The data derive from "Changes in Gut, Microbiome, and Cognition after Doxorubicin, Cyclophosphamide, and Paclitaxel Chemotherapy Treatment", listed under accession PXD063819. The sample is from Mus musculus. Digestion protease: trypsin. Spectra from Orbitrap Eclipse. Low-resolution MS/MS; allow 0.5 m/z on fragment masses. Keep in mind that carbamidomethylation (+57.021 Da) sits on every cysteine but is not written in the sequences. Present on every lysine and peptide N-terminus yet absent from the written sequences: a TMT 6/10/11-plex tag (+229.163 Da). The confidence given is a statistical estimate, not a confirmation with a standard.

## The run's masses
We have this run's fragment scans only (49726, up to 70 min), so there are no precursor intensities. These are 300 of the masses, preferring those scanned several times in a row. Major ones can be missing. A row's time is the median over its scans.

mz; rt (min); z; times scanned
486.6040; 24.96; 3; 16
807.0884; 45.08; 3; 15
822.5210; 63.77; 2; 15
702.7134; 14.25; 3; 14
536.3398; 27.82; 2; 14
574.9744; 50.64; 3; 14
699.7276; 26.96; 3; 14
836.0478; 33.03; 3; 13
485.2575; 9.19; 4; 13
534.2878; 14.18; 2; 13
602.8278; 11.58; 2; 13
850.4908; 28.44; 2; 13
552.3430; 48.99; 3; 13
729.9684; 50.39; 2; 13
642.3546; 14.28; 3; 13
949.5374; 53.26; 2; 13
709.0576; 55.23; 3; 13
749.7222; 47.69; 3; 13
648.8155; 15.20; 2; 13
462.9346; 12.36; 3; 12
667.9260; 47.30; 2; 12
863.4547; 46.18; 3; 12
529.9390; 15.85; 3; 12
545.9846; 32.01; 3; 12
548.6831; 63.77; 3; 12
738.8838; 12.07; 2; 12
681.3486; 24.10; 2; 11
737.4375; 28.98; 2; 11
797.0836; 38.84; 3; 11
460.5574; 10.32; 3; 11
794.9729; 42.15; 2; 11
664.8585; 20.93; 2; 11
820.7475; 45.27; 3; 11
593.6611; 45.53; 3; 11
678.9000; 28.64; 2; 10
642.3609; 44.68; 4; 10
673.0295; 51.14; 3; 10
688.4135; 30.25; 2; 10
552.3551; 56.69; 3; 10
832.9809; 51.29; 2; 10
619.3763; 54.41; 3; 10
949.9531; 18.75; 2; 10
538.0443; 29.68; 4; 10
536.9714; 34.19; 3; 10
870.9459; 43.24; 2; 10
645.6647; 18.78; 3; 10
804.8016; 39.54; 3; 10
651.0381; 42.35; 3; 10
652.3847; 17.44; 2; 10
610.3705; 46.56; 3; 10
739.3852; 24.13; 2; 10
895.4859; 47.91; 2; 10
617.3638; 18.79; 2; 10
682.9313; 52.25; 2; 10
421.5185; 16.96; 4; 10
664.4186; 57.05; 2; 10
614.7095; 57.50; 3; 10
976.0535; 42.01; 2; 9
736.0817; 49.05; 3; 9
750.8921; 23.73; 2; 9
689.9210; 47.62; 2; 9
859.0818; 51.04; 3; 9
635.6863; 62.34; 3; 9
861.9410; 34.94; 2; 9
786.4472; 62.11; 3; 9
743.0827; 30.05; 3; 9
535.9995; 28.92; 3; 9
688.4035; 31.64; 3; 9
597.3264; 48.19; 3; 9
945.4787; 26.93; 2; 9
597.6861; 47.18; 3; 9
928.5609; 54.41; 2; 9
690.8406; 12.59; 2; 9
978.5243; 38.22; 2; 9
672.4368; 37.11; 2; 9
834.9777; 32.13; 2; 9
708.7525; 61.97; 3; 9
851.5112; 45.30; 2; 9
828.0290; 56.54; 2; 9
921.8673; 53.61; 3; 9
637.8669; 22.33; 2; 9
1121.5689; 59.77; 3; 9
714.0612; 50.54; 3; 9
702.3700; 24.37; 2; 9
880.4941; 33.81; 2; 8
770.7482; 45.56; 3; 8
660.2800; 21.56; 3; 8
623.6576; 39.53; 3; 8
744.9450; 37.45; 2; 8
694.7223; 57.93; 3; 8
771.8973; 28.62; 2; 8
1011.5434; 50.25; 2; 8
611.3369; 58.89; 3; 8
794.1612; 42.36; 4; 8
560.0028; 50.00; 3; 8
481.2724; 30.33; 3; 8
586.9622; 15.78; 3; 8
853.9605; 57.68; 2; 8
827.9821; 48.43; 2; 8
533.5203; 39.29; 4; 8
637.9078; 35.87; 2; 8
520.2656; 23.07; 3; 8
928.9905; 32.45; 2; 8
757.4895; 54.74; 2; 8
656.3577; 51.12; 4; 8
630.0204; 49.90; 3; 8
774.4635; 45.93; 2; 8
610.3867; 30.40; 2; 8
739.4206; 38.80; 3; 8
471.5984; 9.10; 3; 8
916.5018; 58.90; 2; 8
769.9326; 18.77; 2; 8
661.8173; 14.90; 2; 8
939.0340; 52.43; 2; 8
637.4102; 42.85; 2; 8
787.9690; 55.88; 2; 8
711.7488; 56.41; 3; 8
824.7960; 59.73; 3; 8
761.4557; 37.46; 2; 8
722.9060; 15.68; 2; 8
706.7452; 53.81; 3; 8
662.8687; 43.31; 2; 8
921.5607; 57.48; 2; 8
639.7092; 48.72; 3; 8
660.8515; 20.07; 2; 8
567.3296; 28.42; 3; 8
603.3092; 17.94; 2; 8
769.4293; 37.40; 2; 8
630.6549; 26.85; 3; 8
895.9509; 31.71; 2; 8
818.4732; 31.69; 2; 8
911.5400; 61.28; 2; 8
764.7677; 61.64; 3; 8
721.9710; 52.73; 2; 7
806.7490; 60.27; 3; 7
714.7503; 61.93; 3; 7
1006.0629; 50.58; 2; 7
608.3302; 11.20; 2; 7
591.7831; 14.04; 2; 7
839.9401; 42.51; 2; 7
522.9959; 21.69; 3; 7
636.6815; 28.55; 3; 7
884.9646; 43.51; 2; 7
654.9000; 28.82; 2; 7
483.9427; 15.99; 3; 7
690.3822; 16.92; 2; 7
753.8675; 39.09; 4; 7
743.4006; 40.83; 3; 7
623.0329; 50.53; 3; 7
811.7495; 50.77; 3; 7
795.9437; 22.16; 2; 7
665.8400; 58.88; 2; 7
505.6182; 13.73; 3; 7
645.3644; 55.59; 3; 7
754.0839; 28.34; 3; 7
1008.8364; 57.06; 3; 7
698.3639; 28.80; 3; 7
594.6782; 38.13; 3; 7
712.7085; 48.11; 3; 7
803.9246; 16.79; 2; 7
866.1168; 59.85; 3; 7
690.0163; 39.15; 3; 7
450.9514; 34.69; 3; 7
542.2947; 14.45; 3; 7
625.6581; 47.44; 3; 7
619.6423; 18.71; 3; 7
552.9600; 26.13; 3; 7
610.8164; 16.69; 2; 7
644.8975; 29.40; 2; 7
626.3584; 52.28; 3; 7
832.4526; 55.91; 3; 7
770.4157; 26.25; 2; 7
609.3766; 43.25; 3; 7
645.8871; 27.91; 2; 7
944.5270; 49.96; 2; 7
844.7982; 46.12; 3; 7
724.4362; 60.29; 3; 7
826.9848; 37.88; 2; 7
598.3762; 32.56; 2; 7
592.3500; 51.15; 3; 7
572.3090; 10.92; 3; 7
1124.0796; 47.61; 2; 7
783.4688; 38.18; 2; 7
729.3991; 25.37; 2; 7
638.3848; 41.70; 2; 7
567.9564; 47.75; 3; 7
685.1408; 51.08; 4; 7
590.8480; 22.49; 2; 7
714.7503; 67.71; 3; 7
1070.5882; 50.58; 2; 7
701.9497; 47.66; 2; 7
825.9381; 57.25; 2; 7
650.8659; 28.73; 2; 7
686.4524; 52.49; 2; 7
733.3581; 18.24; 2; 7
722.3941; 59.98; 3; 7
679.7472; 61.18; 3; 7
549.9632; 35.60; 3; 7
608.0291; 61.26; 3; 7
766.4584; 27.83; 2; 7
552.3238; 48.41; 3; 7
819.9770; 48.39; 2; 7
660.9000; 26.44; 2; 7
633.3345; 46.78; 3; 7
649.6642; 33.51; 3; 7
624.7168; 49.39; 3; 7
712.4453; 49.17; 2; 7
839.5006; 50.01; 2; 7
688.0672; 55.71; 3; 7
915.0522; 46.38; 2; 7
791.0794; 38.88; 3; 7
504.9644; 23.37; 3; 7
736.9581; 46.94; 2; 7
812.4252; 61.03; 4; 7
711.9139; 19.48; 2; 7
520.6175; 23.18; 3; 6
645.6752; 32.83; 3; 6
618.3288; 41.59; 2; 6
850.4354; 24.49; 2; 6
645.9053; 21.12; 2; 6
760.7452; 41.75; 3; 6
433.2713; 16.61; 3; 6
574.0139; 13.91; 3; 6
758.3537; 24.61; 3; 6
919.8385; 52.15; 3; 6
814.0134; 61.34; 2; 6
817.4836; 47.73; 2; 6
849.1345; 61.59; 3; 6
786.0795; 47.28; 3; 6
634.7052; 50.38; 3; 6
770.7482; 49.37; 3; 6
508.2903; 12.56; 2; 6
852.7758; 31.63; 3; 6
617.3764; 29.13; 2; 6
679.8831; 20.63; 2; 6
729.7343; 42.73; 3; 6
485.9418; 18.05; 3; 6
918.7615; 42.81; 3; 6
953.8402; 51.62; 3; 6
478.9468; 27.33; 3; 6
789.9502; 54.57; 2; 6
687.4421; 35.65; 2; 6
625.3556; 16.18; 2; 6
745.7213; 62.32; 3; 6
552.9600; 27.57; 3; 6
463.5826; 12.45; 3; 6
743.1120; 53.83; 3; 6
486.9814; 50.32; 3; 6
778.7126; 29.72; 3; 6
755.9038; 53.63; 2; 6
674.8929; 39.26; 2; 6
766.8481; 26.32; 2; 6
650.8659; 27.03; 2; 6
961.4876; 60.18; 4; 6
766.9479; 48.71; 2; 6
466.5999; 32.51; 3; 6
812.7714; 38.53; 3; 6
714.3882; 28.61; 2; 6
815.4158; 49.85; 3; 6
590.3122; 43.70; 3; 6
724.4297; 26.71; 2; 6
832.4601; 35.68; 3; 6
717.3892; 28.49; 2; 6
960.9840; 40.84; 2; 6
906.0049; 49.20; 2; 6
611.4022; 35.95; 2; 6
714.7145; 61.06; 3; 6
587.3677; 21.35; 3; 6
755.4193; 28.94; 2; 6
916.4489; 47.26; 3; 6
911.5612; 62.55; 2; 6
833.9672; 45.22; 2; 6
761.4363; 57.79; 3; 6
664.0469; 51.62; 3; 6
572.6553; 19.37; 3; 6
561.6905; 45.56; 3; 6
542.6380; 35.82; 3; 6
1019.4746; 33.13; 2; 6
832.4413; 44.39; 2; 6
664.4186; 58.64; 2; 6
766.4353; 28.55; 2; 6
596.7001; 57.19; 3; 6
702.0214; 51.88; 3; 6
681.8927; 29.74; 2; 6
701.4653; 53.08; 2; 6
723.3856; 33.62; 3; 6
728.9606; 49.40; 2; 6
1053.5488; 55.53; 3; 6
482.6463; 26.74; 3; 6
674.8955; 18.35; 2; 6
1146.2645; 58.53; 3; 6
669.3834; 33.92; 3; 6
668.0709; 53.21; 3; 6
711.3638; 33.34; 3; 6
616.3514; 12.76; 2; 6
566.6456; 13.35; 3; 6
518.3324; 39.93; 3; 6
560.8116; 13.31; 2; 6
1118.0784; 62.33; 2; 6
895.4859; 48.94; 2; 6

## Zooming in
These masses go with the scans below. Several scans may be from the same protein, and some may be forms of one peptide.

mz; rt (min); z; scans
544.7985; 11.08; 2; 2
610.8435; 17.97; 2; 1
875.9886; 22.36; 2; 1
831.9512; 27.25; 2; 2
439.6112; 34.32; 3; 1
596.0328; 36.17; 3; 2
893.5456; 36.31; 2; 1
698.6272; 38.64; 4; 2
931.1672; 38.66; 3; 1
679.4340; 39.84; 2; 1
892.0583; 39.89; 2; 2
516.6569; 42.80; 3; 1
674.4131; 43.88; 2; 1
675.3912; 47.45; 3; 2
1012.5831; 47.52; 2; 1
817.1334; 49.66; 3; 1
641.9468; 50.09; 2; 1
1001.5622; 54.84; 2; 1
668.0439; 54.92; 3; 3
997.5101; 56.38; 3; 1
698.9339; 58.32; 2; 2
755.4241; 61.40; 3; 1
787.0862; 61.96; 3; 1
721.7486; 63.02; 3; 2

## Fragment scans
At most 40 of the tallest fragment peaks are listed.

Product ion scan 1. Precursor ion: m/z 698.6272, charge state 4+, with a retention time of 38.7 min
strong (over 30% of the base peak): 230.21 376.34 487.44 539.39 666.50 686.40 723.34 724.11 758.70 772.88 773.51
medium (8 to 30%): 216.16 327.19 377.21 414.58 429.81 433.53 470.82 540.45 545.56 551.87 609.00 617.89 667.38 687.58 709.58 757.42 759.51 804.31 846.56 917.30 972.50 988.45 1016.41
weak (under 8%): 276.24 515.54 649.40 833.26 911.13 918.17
Best match: ATVKDENDNVFQSQAFYK
Reliability: 0.99
Other possibilities: none in contention
From: Acyl-coenzyme A amino acid N-acyltransferase 1 (Acnat1, A2AKK5) (or a close relative)
Peaks accounted for: 723.34 [b9^2], 666.50 [b8^2], 539.39 [y2], 376.34 [y1], 772.88 [b10^2], 487.44 [b5^2], 686.40 [y3], 757.42 [y4], 846.56 [b11^2], 540.45 [y2 13C], 609.00 [b7^2], 429.81 [b4^2], 551.87 [b6^2], 972.50 [y6], 377.21 [y1 13C]

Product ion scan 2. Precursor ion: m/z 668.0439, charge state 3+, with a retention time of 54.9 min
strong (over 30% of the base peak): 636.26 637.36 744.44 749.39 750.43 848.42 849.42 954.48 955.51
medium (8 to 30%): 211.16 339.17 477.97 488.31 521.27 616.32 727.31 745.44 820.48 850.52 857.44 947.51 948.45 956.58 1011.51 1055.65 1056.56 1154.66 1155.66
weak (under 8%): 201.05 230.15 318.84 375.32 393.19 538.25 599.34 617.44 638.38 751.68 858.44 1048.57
Best match: YQDLVVTPIQQALER
Reliability: 0.99
Other possibilities: none in contention
From: Acyl-coenzyme A amino acid N-acyltransferase 1 (Acnat1, A2AKK5)
Peaks accounted for: 636.26 [b3], 749.39 [b4], 954.48 [y8], 848.42 [b5], 955.51 [y8 13C], 750.43 [b4 13C], 744.44 [y6], 637.36 [b3 13C], 1055.65 [y9], 947.51 [b6], 1056.56 [y9 13C], 745.44 [y6 13C], 1154.66 [y10], 616.32 [y5], 488.31 [y4], 857.44 [y7], 948.45 [b6 13C], 521.27 [b2], 727.31 [y6-17], 1155.66 [y10 13C], 820.48 [a5], 477.97 [y8^2], 393.19 [b1], 858.44 [y7 13C], 1048.57 [b7], 617.44 [y5 13C], 318.84 [b3^2], 375.32 [b4^2], 599.34 [y5-17]

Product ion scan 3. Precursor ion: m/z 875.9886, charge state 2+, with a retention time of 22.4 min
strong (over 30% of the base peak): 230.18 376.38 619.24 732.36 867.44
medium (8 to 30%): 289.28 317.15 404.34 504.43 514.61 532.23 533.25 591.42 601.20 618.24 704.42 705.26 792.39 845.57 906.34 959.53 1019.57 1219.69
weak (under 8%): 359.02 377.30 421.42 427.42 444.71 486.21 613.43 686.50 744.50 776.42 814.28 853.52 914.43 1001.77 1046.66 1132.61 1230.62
Best match: SSQSLLNSSNQK
Reliability: 0.99
Other possibilities: none in contention
From: a variant or close relative of ENSMUSG00000076577 protein (Igkv8-30, Q52L64)
Peaks accounted for: 619.24 [b4], 376.38 [y1], 867.44 [parent-18^2], 732.36 [b5], 906.34 [y6], 845.57 [b6], 532.23 [b3], 504.43 [y2], 704.42 [a5], 591.42 [a4], 1019.57 [y7], 404.34 [b2], 317.15 [b1], 618.24 [y3], 1219.69 [y9], 792.39 [y5], 959.53 [b7], 289.28 [a1], 533.25 [b3 13C], 1046.66 [b8], 444.71 [y6-18^2], 1230.62 [b10-17], 377.30 [y1 13C], 486.21 [y2-18], 1132.61 [y8]

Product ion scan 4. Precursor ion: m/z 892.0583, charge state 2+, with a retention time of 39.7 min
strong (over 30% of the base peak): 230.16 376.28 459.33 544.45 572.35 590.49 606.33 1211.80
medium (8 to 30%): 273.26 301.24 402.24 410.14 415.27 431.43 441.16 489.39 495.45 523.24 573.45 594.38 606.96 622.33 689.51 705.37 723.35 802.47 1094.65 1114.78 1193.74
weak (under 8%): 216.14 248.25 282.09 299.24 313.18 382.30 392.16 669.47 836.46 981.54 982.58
Best match: ATGLPPSQIVTIK
Reliability: 0.99
Other possibilities: none in contention
From: Acyl-coenzyme A amino acid N-acyltransferase 1 (Acnat1, A2AKK5) (or a close relative)
Peaks accounted for: 572.35 [b4], 1211.80 [y9], 459.33 [b3], 544.45 [a4], 590.49 [y3], 606.33 [y9^2], 376.28 [y1], 301.24 [b1], 689.51 [y4], 1114.78 [y8], 489.39 [y2], 402.24 [b2], 802.47 [y5], 1193.74 [b10], 273.26 [a1], 431.43 [a3], 441.16 [b3-18], 1094.65 [b9], 836.46 [b7-17], 981.54 [b8], 669.47 [b5]

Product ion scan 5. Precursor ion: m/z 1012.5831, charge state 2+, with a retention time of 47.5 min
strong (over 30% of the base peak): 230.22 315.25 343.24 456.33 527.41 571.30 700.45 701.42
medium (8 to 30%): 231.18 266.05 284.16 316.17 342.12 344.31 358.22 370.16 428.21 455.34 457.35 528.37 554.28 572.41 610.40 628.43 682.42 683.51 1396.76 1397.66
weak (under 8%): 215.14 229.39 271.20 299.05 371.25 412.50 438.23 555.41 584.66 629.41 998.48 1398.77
Best match: LIATPSNALVDEPVSIR
Reliability: 0.90
Other possibilities: none in contention
From: Acyl-coenzyme A amino acid N-acyltransferase 1 (Acnat1, A2AKK5) (or a close relative)
Peaks accounted for: 343.24 [b1], 700.45 [y6], 315.25 [a1], 456.33 [b2], 527.41 [b3], 571.30 [y5], 628.43 [b4], 428.21 [a2], 554.28 [y5-17], 358.22 [y3-17], 682.42 [y6-18], 1396.76 [y13], 610.40 [b4-18], 629.41 [b4 13C], 271.20 [y2-17], 438.23 [b2-18]

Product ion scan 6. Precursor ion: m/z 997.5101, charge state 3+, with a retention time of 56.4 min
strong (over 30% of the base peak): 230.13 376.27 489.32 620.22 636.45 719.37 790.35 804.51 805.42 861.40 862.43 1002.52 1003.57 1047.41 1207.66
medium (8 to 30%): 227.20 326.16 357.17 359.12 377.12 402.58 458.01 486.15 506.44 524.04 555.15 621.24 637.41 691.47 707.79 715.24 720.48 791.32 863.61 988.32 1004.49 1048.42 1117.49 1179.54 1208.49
Best match: TCEVAAWCPVENDAGVPTPAFLK
Reliability: 0.99
Other possibilities: none in contention
From: P2X purinoceptor 4 (P2rx4, Q9JJX6)
Peaks accounted for: 861.40 [b6], 1002.52 [y7], 790.35 [b5], 862.43 [b6 13C], 804.51 [y5], 1003.57 [y7 13C], 376.27 [y1], 719.37 [b4], 489.32 [y2], 620.22 [b3], 1047.41 [b7], 636.45 [y3], 805.42 [y5 13C], 1207.66 [b8], 791.32 [b5 13C], 1048.42 [b7 13C], 1179.54 [a8], 720.48 [b4 13C], 1208.49 [b8 13C], 621.24 [b3 13C], 637.41 [y3 13C], 377.12 [y1 13C]

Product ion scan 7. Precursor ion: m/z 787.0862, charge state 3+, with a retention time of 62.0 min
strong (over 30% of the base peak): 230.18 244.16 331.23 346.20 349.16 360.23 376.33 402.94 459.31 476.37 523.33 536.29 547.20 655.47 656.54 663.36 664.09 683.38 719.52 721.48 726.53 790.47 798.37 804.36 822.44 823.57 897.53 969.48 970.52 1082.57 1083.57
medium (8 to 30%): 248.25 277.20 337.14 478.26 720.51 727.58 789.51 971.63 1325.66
Best match: AGFSETFLNEMIAPVM[Oxidation]K
Reliability: 0.99
Other possibilities: none in contention
From: Prenylcysteine oxidase 1 (Pcyox1, Q9CQF9)
Peaks accounted for: 969.48 [b7], 822.44 [b6], 719.52 [y4], 376.33 [y1], 970.52 [b7 13C], 663.36 [b10^2], 360.23 [y4^2], 721.48 [b5], 1082.57 [b8], 790.47 [y5], 523.33 [y2], 823.57 [b6 13C], 720.51 [y4 13C], 1325.66 [b10]

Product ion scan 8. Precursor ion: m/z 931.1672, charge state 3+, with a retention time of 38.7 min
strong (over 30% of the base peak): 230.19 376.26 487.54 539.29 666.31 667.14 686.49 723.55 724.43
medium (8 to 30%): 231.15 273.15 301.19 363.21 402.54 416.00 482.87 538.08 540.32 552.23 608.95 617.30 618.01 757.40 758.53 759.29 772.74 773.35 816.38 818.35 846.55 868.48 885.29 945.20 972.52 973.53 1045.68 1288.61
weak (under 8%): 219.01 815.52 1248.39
Same neutral mass as scan 1, in a different charge state and at about the same time. Shared peaks include that scan's b9^2, b10^2, b11^2, y1, y2, y3, y4 and y6.
Best match: ATVKDENDNVFQSQAFYK
Reliability: 0.99
Other possibilities: none in contention
From: Acyl-coenzyme A amino acid N-acyltransferase 1 (Acnat1, A2AKK5) (or a close relative)
Peaks accounted for: 723.55 [b9^2], 666.31 [b8^2], 376.26 [y1], 487.54 [b5^2], 539.29 [y2], 686.49 [y3], 972.52 [y6], 757.40 [y4], 301.19 [b1], 772.74 [b10^2], 758.53 [y4 13C], 273.15 [a1], 945.20 [b13-18^2], 846.55 [b11^2], 608.95 [b7^2], 540.32 [y2 13C], 868.48 [y5-17]

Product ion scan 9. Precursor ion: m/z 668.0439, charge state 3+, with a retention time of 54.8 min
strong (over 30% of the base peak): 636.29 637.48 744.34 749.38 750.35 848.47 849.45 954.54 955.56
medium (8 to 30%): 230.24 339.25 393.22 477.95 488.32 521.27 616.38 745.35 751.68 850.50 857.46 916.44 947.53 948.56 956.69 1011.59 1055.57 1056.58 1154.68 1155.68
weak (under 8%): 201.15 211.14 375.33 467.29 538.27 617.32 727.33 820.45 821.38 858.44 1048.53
The same precursor as scan 2 and at about the same time. The peaks in common include that scan's y4, y5, y6, y7, y8, y8^2, y9 and y10.
Best match: YQDLVVTPIQQALER
Reliability: 0.99
Other possibilities: none in contention
From: Acyl-coenzyme A amino acid N-acyltransferase 1 (Acnat1, A2AKK5)
Peaks accounted for: 636.29 [b3], 954.54 [y8], 749.38 [b4], 848.47 [b5], 955.56 [y8 13C], 750.35 [b4 13C], 849.45 [b5 13C], 744.34 [y6], 637.48 [b3 13C], 1055.57 [y9], 616.38 [y5], 947.53 [b6], 1154.68 [y10], 857.46 [y7], 477.95 [y8^2], 1056.58 [y9 13C], 745.35 [y6 13C], 393.22 [b1], 948.56 [b6 13C], 1155.68 [y10 13C], 521.27 [b2], 488.32 [y4], 375.33 [b4^2], 727.33 [y6-17], 820.45 [a5], 617.32 [y5 13C], 858.44 [y7 13C], 1048.53 [b7]

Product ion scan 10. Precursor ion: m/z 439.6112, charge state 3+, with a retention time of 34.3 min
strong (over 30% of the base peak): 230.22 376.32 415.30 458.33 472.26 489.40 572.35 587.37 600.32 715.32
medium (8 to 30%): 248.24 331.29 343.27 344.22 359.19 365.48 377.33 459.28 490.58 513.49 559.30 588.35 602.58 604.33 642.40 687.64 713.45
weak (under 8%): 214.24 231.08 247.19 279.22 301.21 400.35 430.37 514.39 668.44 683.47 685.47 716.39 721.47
Best match: EVEQLIK
Reliability: 0.90
Other possibilities: none in contention
Peaks accounted for: 376.32 [y1], 489.40 [y2], 587.37 [b3], 715.32 [b4], 458.33 [b2], 359.19 [b1], 602.58 [y3], 377.33 [y1 13C], 490.58 [y2 13C], 588.35 [b3 13C], 559.30 [a3], 331.29 [a1], 459.28 [b2 13C], 716.39 [b4 13C]

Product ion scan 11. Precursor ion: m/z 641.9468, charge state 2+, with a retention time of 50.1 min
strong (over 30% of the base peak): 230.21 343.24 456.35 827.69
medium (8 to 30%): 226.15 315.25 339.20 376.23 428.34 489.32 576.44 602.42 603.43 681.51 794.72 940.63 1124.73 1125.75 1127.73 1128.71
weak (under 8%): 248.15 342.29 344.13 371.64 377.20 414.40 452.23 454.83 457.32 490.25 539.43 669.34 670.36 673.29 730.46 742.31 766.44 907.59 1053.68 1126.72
Best match: LLPQLLK
Reliability: 0.95
Other possibilities: none in contention
From: Arylsulfatase B (Arsb, P50429) (or a close relative)
Peaks accounted for: 827.69 [y5], 343.24 [b1], 456.35 [b2], 315.25 [a1], 376.23 [y1], 940.63 [y6], 489.32 [y2], 602.42 [y3], 428.34 [a2], 794.72 [b5], 681.51 [b4], 414.40 [y5^2], 730.46 [y4], 490.25 [y2 13C], 907.59 [b6], 377.20 [y1 13C], 457.32 [b2 13C], 766.44 [a5]

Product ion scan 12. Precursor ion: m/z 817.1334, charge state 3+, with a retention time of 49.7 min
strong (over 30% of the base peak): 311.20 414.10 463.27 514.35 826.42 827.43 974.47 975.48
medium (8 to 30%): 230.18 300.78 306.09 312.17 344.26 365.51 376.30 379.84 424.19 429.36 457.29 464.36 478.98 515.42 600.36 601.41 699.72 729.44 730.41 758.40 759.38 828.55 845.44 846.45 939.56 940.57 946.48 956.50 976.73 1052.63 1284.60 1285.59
Best match: GGIGPFSEPVNIIIPEHSK
Reliability: 0.99
Other possibilities: none in contention
From: Tyrosine-protein kinase Mer (Mertk, Q60805)
Peaks accounted for: 974.47 [b8], 826.42 [y5], 975.48 [b8 13C], 463.27 [y2], 514.35 [b4], 600.36 [y3], 699.72 [b12^2], 758.40 [b6], 300.78 [y3^2], 376.30 [y1], 457.29 [b3], 1284.60 [b11], 939.56 [y6], 379.84 [b6^2], 1285.59 [b11 13C], 845.44 [b7], 946.48 [a8], 759.38 [b6 13C], 601.41 [y3 13C], 956.50 [b8-18], 464.36 [y2 13C], 344.26 [b2], 730.41 [a6], 429.36 [a3], 515.42 [b4 13C], 1052.63 [y7], 940.57 [y6 13C], 729.44 [y4]

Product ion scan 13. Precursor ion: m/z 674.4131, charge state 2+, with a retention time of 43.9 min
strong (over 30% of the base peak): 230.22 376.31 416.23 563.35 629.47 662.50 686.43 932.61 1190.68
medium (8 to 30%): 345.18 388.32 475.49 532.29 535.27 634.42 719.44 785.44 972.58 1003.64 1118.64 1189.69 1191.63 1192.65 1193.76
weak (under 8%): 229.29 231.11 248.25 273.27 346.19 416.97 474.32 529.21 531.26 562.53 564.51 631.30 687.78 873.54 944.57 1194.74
Best match: WFVGPGVK
Reliability: 0.99
Other possibilities: none in contention
From: Acyl-coenzyme A amino acid N-acyltransferase 1 (Acnat1, A2AKK5) (or a close relative)
Peaks accounted for: 686.43 [y5], 563.35 [b2], 416.23 [b1], 629.47 [y4], 376.31 [y1], 662.50 [b3], 932.61 [y7], 719.44 [b4], 785.44 [y6], 388.32 [a1], 475.49 [y2], 972.58 [b7], 532.29 [y3], 634.42 [a3], 535.27 [a2], 873.54 [b6], 944.57 [a7], 564.51 [b2 13C]

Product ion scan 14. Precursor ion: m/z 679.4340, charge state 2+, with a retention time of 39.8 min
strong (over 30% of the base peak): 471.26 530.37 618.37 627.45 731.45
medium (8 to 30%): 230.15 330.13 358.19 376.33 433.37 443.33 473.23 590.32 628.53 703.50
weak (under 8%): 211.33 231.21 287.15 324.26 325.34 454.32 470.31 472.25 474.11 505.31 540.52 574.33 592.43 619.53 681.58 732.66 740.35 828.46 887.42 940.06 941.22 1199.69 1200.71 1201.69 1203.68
Best match: GALFLPPGK
Reliability: 0.99
Other possibilities: none in contention
From: Acyl-coenzyme A amino acid N-acyltransferase 1 (Acnat1, A2AKK5) (or a close relative)
Peaks accounted for: 627.45 [y4], 618.37 [b4], 731.45 [b5], 471.26 [b3], 530.37 [y3], 358.19 [b2], 590.32 [a4], 376.33 [y1], 443.33 [a3], 330.13 [a2], 433.37 [y2], 703.50 [a5], 628.53 [y4 13C], 287.15 [b1], 619.53 [b4 13C], 740.35 [y5], 828.46 [b6], 472.25 [b3 13C], 887.42 [y6]

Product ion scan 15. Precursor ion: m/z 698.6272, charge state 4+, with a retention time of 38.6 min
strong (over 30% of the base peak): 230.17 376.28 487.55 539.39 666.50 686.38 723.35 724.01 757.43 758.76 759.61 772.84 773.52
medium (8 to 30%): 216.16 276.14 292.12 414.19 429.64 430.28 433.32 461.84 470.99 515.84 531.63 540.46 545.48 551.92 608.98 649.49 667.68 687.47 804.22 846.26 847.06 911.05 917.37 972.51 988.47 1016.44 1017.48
Same precursor as scan 1 and at about the same time. Recurring here: that scan's b9^2, b10^2, b11^2, y1, y2, y3, y4 and y6.
Best match: ATVKDENDNVFQSQAFYK
Reliability: 0.99
Other possibilities: none in contention
From: Acyl-coenzyme A amino acid N-acyltransferase 1 (Acnat1, A2AKK5) (or a close relative)
Peaks accounted for: 723.35 [b9^2], 666.50 [b8^2], 539.39 [y2], 376.28 [y1], 772.84 [b10^2], 487.55 [b5^2], 686.38 [y3], 757.43 [y4], 687.47 [y3 13C], 551.92 [b6^2], 608.98 [b7^2], 846.26 [b11^2], 540.46 [y2 13C], 972.51 [y6], 430.28 [b4^2]

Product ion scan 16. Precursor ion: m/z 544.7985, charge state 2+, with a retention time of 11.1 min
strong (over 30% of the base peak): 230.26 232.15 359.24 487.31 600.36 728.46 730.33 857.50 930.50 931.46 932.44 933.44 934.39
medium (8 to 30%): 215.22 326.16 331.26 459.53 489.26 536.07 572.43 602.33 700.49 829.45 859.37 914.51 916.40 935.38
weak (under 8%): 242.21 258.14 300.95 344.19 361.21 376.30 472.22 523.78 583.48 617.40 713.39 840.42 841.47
Best match: EQIQEGR
Reliability: 0.99
Other possibilities: none in contention
From: Acyl-coenzyme A amino acid N-acyltransferase 1 (Acnat1, A2AKK5) (or a close relative)
Peaks accounted for: 232.15 [y2], 487.31 [b2], 600.36 [b3], 728.46 [b4], 857.50 [b5], 730.33 [y6], 359.24 [b1], 914.51 [b6], 536.07 [parent-18^2], 572.43 [a3], 829.45 [a5], 331.26 [a1], 602.33 [y5], 215.22 [y2-17], 700.49 [a4], 489.26 [y4], 472.22 [y4-17], 713.39 [y6-17], 361.21 [y3], 344.19 [y3-17], 840.42 [b5-17], 583.48 [b3-17]

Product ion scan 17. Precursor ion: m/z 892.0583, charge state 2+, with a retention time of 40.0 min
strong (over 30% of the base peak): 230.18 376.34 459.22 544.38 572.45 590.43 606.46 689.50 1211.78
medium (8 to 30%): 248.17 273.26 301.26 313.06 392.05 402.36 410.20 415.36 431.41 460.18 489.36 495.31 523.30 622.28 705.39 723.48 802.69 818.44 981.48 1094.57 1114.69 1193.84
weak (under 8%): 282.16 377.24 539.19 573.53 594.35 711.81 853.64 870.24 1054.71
The same precursor as scan 4 and at about the same time. Shared peaks include that scan's y1, y2, y3, y4, y5, y8, y9 and y9^2.
Best match: ATGLPPSQIVTIK
Reliability: 0.99
Other possibilities: none in contention
From: Acyl-coenzyme A amino acid N-acyltransferase 1 (Acnat1, A2AKK5) (or a close relative)
Peaks accounted for: 572.45 [b4], 459.22 [b3], 544.38 [a4], 1211.78 [y9], 376.34 [y1], 590.43 [y3], 689.50 [y4], 606.46 [y9^2], 301.26 [b1], 489.36 [y2], 402.36 [b2], 1114.69 [y8], 273.26 [a1], 431.41 [a3], 802.69 [y5], 460.18 [b3 13C], 1193.84 [b10 or y9-18], 981.48 [b8], 1094.57 [b9], 573.53 [b4 13C], 853.64 [b7], 377.24 [y1 13C]

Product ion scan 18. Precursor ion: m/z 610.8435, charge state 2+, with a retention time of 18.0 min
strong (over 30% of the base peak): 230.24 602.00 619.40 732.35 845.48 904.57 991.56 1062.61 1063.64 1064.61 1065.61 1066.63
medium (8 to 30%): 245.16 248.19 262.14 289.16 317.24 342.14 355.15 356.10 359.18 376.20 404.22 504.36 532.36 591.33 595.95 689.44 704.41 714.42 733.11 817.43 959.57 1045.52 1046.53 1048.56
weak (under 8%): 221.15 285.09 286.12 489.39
Best match: SSQSLLNSR
Reliability: 0.99
Other possibilities: none in contention
From: a variant or close relative of ENSMUSG00000076577 protein (Igkv8-30, Q52L64)
Peaks accounted for: 602.00 [parent-18^2], 732.35 [b5], 619.40 [b4], 904.57 [y8], 845.48 [b6], 532.36 [b3], 359.18 [y3-17], 704.41 [a5], 1046.53 [b8], 245.16 [y2-17 or y4^2], 317.24 [b1], 959.57 [b7], 817.43 [y7], 689.44 [y6], 376.20 [y3], 714.42 [b5-18], 289.16 [a1], 404.22 [b2], 591.33 [a4], 504.36 [a3], 262.14 [y2], 489.39 [y4]

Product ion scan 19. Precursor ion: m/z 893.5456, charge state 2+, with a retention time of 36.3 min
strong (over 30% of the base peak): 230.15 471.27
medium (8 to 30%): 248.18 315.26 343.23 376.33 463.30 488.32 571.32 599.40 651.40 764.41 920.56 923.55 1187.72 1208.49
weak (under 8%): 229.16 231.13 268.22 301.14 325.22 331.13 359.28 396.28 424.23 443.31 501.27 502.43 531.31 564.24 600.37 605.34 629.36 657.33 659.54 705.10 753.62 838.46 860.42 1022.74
Best match: IQQPGIGVISTSK
Reliability: 0.99
Other possibilities: none in contention
From: Acyl-coenzyme A amino acid N-acyltransferase 1 (Acnat1, A2AKK5) (or a close relative)
Peaks accounted for: 471.27 [b2], 343.23 [b1], 599.40 [b3], 1187.72 [y10], 315.26 [a1], 651.40 [y4], 376.33 [y1], 571.32 [a3], 920.56 [y7], 764.41 [y5], 463.30 [y2], 923.55 [b7], 443.31 [a2], 753.62 [b5], 359.28 [y1-17], 564.24 [y3], 1022.74 [b8], 600.37 [b3 13C], 838.46 [a6]

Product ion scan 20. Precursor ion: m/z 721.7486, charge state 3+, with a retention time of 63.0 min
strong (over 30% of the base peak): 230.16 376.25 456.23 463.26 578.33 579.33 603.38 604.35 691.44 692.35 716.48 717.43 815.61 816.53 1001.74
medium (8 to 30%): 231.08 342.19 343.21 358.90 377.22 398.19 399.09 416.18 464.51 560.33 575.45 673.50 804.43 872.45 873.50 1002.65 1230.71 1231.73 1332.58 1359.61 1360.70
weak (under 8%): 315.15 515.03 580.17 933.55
Best match: ILFIVGENDELLDSK
Reliability: 0.99
Other possibilities: none in contention
From: Acyl-coenzyme A amino acid N-acyltransferase 1 (Acnat1, A2AKK5)
Peaks accounted for: 578.33 [y3], 463.26 [y2], 716.48 [b4], 815.61 [b5], 603.38 [b3], 691.44 [y4], 717.43 [b4 13C], 816.53 [b5 13C], 1001.74 [b7], 456.23 [b2], 604.35 [b3 13C], 376.25 [y1], 579.33 [y3 13C], 692.35 [y4 13C], 872.45 [b6], 804.43 [y5], 1002.65 [b7 13C], 343.21 [b1], 1359.61 [b10], 873.50 [b6 13C], 358.90 [b4^2], 1230.71 [b9], 560.33 [y3-18], 377.22 [y1 13C], 575.45 [a3], 1231.73 [b9 13C], 933.55 [y6], 315.15 [a1]

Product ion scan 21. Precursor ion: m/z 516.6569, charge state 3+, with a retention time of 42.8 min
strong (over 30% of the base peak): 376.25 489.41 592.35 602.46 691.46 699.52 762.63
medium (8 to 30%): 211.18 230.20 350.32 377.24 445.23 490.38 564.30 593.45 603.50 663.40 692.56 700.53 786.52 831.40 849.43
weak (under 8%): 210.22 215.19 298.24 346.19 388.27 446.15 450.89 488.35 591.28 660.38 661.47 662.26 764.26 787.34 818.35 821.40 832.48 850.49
Best match: GTGFVASPLLK
Reliability: 0.99
Other possibilities: none in contention
From: Arylsulfatase B (Arsb, P50429)
Peaks accounted for: 592.35 [b4], 489.41 [y2], 691.46 [b5], 376.25 [y1], 699.52 [y4], 602.46 [y3], 564.30 [a4], 350.32 [y4^2], 831.40 [b7-18], 849.43 [b7], 445.23 [b3], 700.53 [y4 13C], 692.56 [b5 13C], 490.38 [y2 13C], 377.24 [y1 13C], 593.45 [b4 13C], 603.50 [y3 13C], 786.52 [y5], 850.49 [b7 13C], 346.19 [b5^2], 832.48 [b7-18 13C], 787.34 [y5 13C], 446.15 [b3 13C], 388.27 [b2]

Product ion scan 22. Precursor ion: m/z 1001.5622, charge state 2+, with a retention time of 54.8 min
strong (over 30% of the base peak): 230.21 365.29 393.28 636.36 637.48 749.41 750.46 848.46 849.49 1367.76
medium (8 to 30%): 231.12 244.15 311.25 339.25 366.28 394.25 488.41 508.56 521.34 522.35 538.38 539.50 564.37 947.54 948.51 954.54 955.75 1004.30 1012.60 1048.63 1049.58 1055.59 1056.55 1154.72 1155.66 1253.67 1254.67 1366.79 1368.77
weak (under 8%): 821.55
The same neutral mass as scan 2, in a different charge state and at about the same time. Recurring here: that scan's b4, b5, b6, b7, y4, y8, y9 and y10.
Best match: YQDLVVTPIQQALER
Reliability: 0.99
Other possibilities: none in contention
From: Acyl-coenzyme A amino acid N-acyltransferase 1 (Acnat1, A2AKK5)
Peaks accounted for: 636.36 [b3], 637.48 [b3 13C], 749.41 [b4], 393.28 [b1], 848.46 [b5], 365.29 [a1], 750.46 [b4 13C], 954.54 [y8], 521.34 [b2], 947.54 [b6], 1048.63 [b7], 1366.79 [y12], 1154.72 [y10], 1055.59 [y9], 394.25 [b1 13C], 488.41 [y4], 522.35 [b2 13C], 1253.67 [y11]

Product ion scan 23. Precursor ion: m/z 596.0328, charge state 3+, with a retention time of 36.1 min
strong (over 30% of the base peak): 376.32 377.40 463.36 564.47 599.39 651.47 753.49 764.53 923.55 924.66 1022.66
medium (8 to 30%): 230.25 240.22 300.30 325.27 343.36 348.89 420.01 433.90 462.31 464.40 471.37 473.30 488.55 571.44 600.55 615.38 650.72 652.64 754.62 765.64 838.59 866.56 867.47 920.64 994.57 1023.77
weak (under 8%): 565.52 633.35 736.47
The same neutral mass as scan 19, in a different charge state and at about the same time. Recurring here: that scan's b7, b8, y1, y2, y3, y4, y5 and y7.
Best match: IQQPGIGVISTSK
Reliability: 0.99
Other possibilities: none in contention
From: Acyl-coenzyme A amino acid N-acyltransferase 1 (Acnat1, A2AKK5) (or a close relative)
Peaks accounted for: 651.47 [y4], 599.39 [b3], 923.55 [b7], 753.49 [b5], 463.36 [y2], 564.47 [y3], 764.53 [y5], 376.32 [y1], 1022.66 [b8], 924.66 [b7 13C], 471.37 [b2], 866.56 [b6], 652.64 [y4 13C], 600.55 [b3 13C], 754.62 [b5 13C], 462.31 [b7^2], 300.30 [b3^2], 920.64 [y7], 1023.77 [b8 13C], 343.36 [b1], 765.64 [y5 13C], 571.44 [a3], 348.89 [b4^2], 464.40 [y2 13C], 433.90 [b6^2], 867.47 [b6 13C], 565.52 [y3 13C], 633.35 [y4-18], 736.47 [b5-17]

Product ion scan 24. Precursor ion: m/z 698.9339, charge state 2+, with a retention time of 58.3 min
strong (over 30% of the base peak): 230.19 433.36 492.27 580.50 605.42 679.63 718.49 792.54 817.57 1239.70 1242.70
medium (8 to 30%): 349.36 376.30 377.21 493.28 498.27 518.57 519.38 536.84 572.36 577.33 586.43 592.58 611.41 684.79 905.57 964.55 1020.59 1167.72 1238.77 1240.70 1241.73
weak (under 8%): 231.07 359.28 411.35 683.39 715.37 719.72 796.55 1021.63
Best match: FDIIVFGK
Reliability: 0.99
Other possibilities: none in contention
From: P2X purinoceptor 4 (P2rx4, Q9JJX6)
Peaks accounted for: 492.27 [b2], 679.63 [y4], 718.49 [b4], 580.50 [y3], 605.42 [b3], 817.57 [b5], 792.54 [y5], 433.36 [y2], 905.57 [y6], 377.21 [b1], 376.30 [y1], 964.55 [b6], 1020.59 [y7], 349.36 [a1], 577.33 [a3], 493.28 [b2 13C], 1021.63 [b7], 359.28 [y1-17]

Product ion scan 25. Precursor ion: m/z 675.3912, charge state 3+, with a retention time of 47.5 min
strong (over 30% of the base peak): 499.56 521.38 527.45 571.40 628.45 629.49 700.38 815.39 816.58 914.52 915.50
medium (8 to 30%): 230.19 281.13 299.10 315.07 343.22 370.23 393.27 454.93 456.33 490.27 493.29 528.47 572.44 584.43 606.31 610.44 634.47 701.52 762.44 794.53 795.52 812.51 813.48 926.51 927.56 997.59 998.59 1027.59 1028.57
Same neutral mass as scan 5, at another charge and at about the same time. Shared peaks include scan 5's b1, b2, b3, b4, y5 and y6.
Best match: LIATPSNALVDEPVSIR
Reliability: 0.99
Other possibilities: none in contention
From: Acyl-coenzyme A amino acid N-acyltransferase 1 (Acnat1, A2AKK5) (or a close relative)
Peaks accounted for: 628.45 [b4], 499.56 [b8^2], 571.40 [y5], 815.39 [y7], 700.38 [y6], 914.52 [y8], 629.49 [b4 13C], 527.45 [b3], 456.33 [b2], 997.59 [b8], 572.44 [y5 13C], 1027.59 [y9], 701.52 [y6 13C], 794.53 [b6-18], 610.44 [b4-18], 343.22 [b1], 812.51 [b6], 998.59 [b8 13C], 1028.57 [y9 13C], 528.47 [b3 13C], 926.51 [b7], 490.27 [b8-18^2], 813.48 [b6 13C], 795.52 [b6-18 13C]

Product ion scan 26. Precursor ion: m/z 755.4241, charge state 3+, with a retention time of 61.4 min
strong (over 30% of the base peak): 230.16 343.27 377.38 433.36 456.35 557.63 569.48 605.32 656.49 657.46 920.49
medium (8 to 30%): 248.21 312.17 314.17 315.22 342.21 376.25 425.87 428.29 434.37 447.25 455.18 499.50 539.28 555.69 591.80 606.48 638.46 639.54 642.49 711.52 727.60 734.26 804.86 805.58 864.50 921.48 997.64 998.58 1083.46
Best match: IITVPPFLAYGEEGDGK
Reliability: 0.99
Other possibilities: none in contention
From: Peptidyl-prolyl cis-trans isomerase FKBP9 (Fkbp9, Q9Z247)
Peaks accounted for: 656.49 [b4], 456.35 [b2], 433.36 [y2], 377.38 [b5^2], 657.46 [b4 13C], 343.27 [b1], 605.32 [y4], 920.49 [y7], 376.25 [y1], 425.87 [b6^2], 638.46 [b4-18], 997.64 [b7], 921.48 [y7 13C], 315.22 [a1], 499.50 [b7^2], 734.26 [y5], 804.86 [y13^2], 998.58 [b7 13C], 606.48 [y4 13C], 639.54 [b4-18 13C], 434.37 [y2 13C], 591.80 [b9^2], 428.29 [a2], 1083.46 [y8]

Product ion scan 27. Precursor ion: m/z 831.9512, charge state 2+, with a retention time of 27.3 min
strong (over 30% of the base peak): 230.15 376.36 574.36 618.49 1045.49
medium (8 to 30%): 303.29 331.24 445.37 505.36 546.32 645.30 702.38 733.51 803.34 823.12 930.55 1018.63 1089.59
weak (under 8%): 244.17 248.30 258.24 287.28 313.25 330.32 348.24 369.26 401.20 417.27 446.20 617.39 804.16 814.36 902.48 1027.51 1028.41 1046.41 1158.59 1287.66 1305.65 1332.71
Best match: TNEAGEVDLEK
Reliability: 0.99
Other possibilities: none in contention
From: Acyl-coenzyme A amino acid N-acyltransferase 1 (Acnat1, A2AKK5) (or a close relative)
Peaks accounted for: 1045.49 [b8], 618.49 [y3], 376.36 [y1], 574.36 [b3], 546.32 [a3], 331.24 [b1], 733.51 [y4], 505.36 [y2], 445.37 [b2], 702.38 [b5], 645.30 [b4], 303.29 [a1], 1089.59 [y8], 1018.63 [y7], 823.12 [parent-18^2], 930.55 [b7], 1332.71 [y10], 417.27 [a2], 1287.66 [b10], 617.39 [a4], 1158.59 [b9], 446.20 [b2 13C], 1027.51 [b8-18], 814.36 [b6-17], 902.48 [a7], 1046.41 [b8 13C]

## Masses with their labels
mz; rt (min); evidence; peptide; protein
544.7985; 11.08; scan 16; EQIQEGR; Acnat1 (or a close relative)
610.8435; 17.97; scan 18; SSQSLLNSR; a variant or close relative of Igkv8-30
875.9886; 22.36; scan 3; SSQSLLNSSNQK; a variant or close relative of Igkv8-30
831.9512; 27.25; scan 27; TNEAGEVDLEK; Acnat1 (or a close relative)
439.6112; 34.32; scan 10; EVEQLIK; -
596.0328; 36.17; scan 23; IQQPGIGVISTSK; Acnat1 (or a close relative)
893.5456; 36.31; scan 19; IQQPGIGVISTSK; Acnat1 (or a close relative)
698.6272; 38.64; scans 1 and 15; ATVKDENDNVFQSQAFYK; Acnat1 (or a close relative)
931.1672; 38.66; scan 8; ATVKDENDNVFQSQAFYK; Acnat1 (or a close relative)
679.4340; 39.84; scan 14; GALFLPPGK; Acnat1 (or a close relative)
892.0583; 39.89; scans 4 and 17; ATGLPPSQIVTIK; Acnat1 (or a close relative)
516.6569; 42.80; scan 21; GTGFVASPLLK; Arsb
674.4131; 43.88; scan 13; WFVGPGVK; Acnat1 (or a close relative)
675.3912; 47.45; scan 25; LIATPSNALVDEPVSIR; Acnat1 (or a close relative)
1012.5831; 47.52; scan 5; LIATPSNALVDEPVSIR; Acnat1 (or a close relative)
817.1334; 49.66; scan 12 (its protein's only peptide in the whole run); GGIGPFSEPVNIIIPEHSK; Mertk (rests on one peptide)
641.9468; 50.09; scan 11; LLPQLLK; Arsb (or a close relative)
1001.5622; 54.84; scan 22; YQDLVVTPIQQALER; Acnat1
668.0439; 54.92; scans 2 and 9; YQDLVVTPIQQALER; Acnat1
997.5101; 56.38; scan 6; TCEVAAWCPVENDAGVPTPAFLK; P2rx4
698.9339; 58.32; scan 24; FDIIVFGK; P2rx4
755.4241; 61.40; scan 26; IITVPPFLAYGEEGDGK; Fkbp9
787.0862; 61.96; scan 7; AGFSETFLNEMIAPVM[Oxidation]K; Pcyox1
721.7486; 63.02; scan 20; ILFIVGENDELLDSK; Acnat1

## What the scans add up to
- Scans 1, 2, 4, 5, 8, 9, 13, 14, 15, 16, 17, 19, 20, 22, 23, 25 and 27: 10 peptides of Acyl-coenzyme A amino acid N-acyltransferase 1 (Acnat1, A2AKK5). These scans cover residues 5-63, 131-138, 140-146, 149-157, 224-236, 270-284 and 317-331 of its 416 residues. 8 of the peptides could also come from a close relative.
- Scans 3 and 18: 2 peptides of ENSMUSG00000076577 protein (Igkv8-30, Q52L64) or of its close relatives.
- Scans 6 and 24: 2 peptides of P2X purinoceptor 4 (P2rx4, Q9JJX6). These scans cover residues 158-180 and 319-326 of its 388 residues.
- Scans 11 and 21: 2 peptides of Arylsulfatase B (Arsb, P50429). These scans cover residues 129-135 and 329-339 of its 534 residues. 1 of the peptides could also come from a close relative.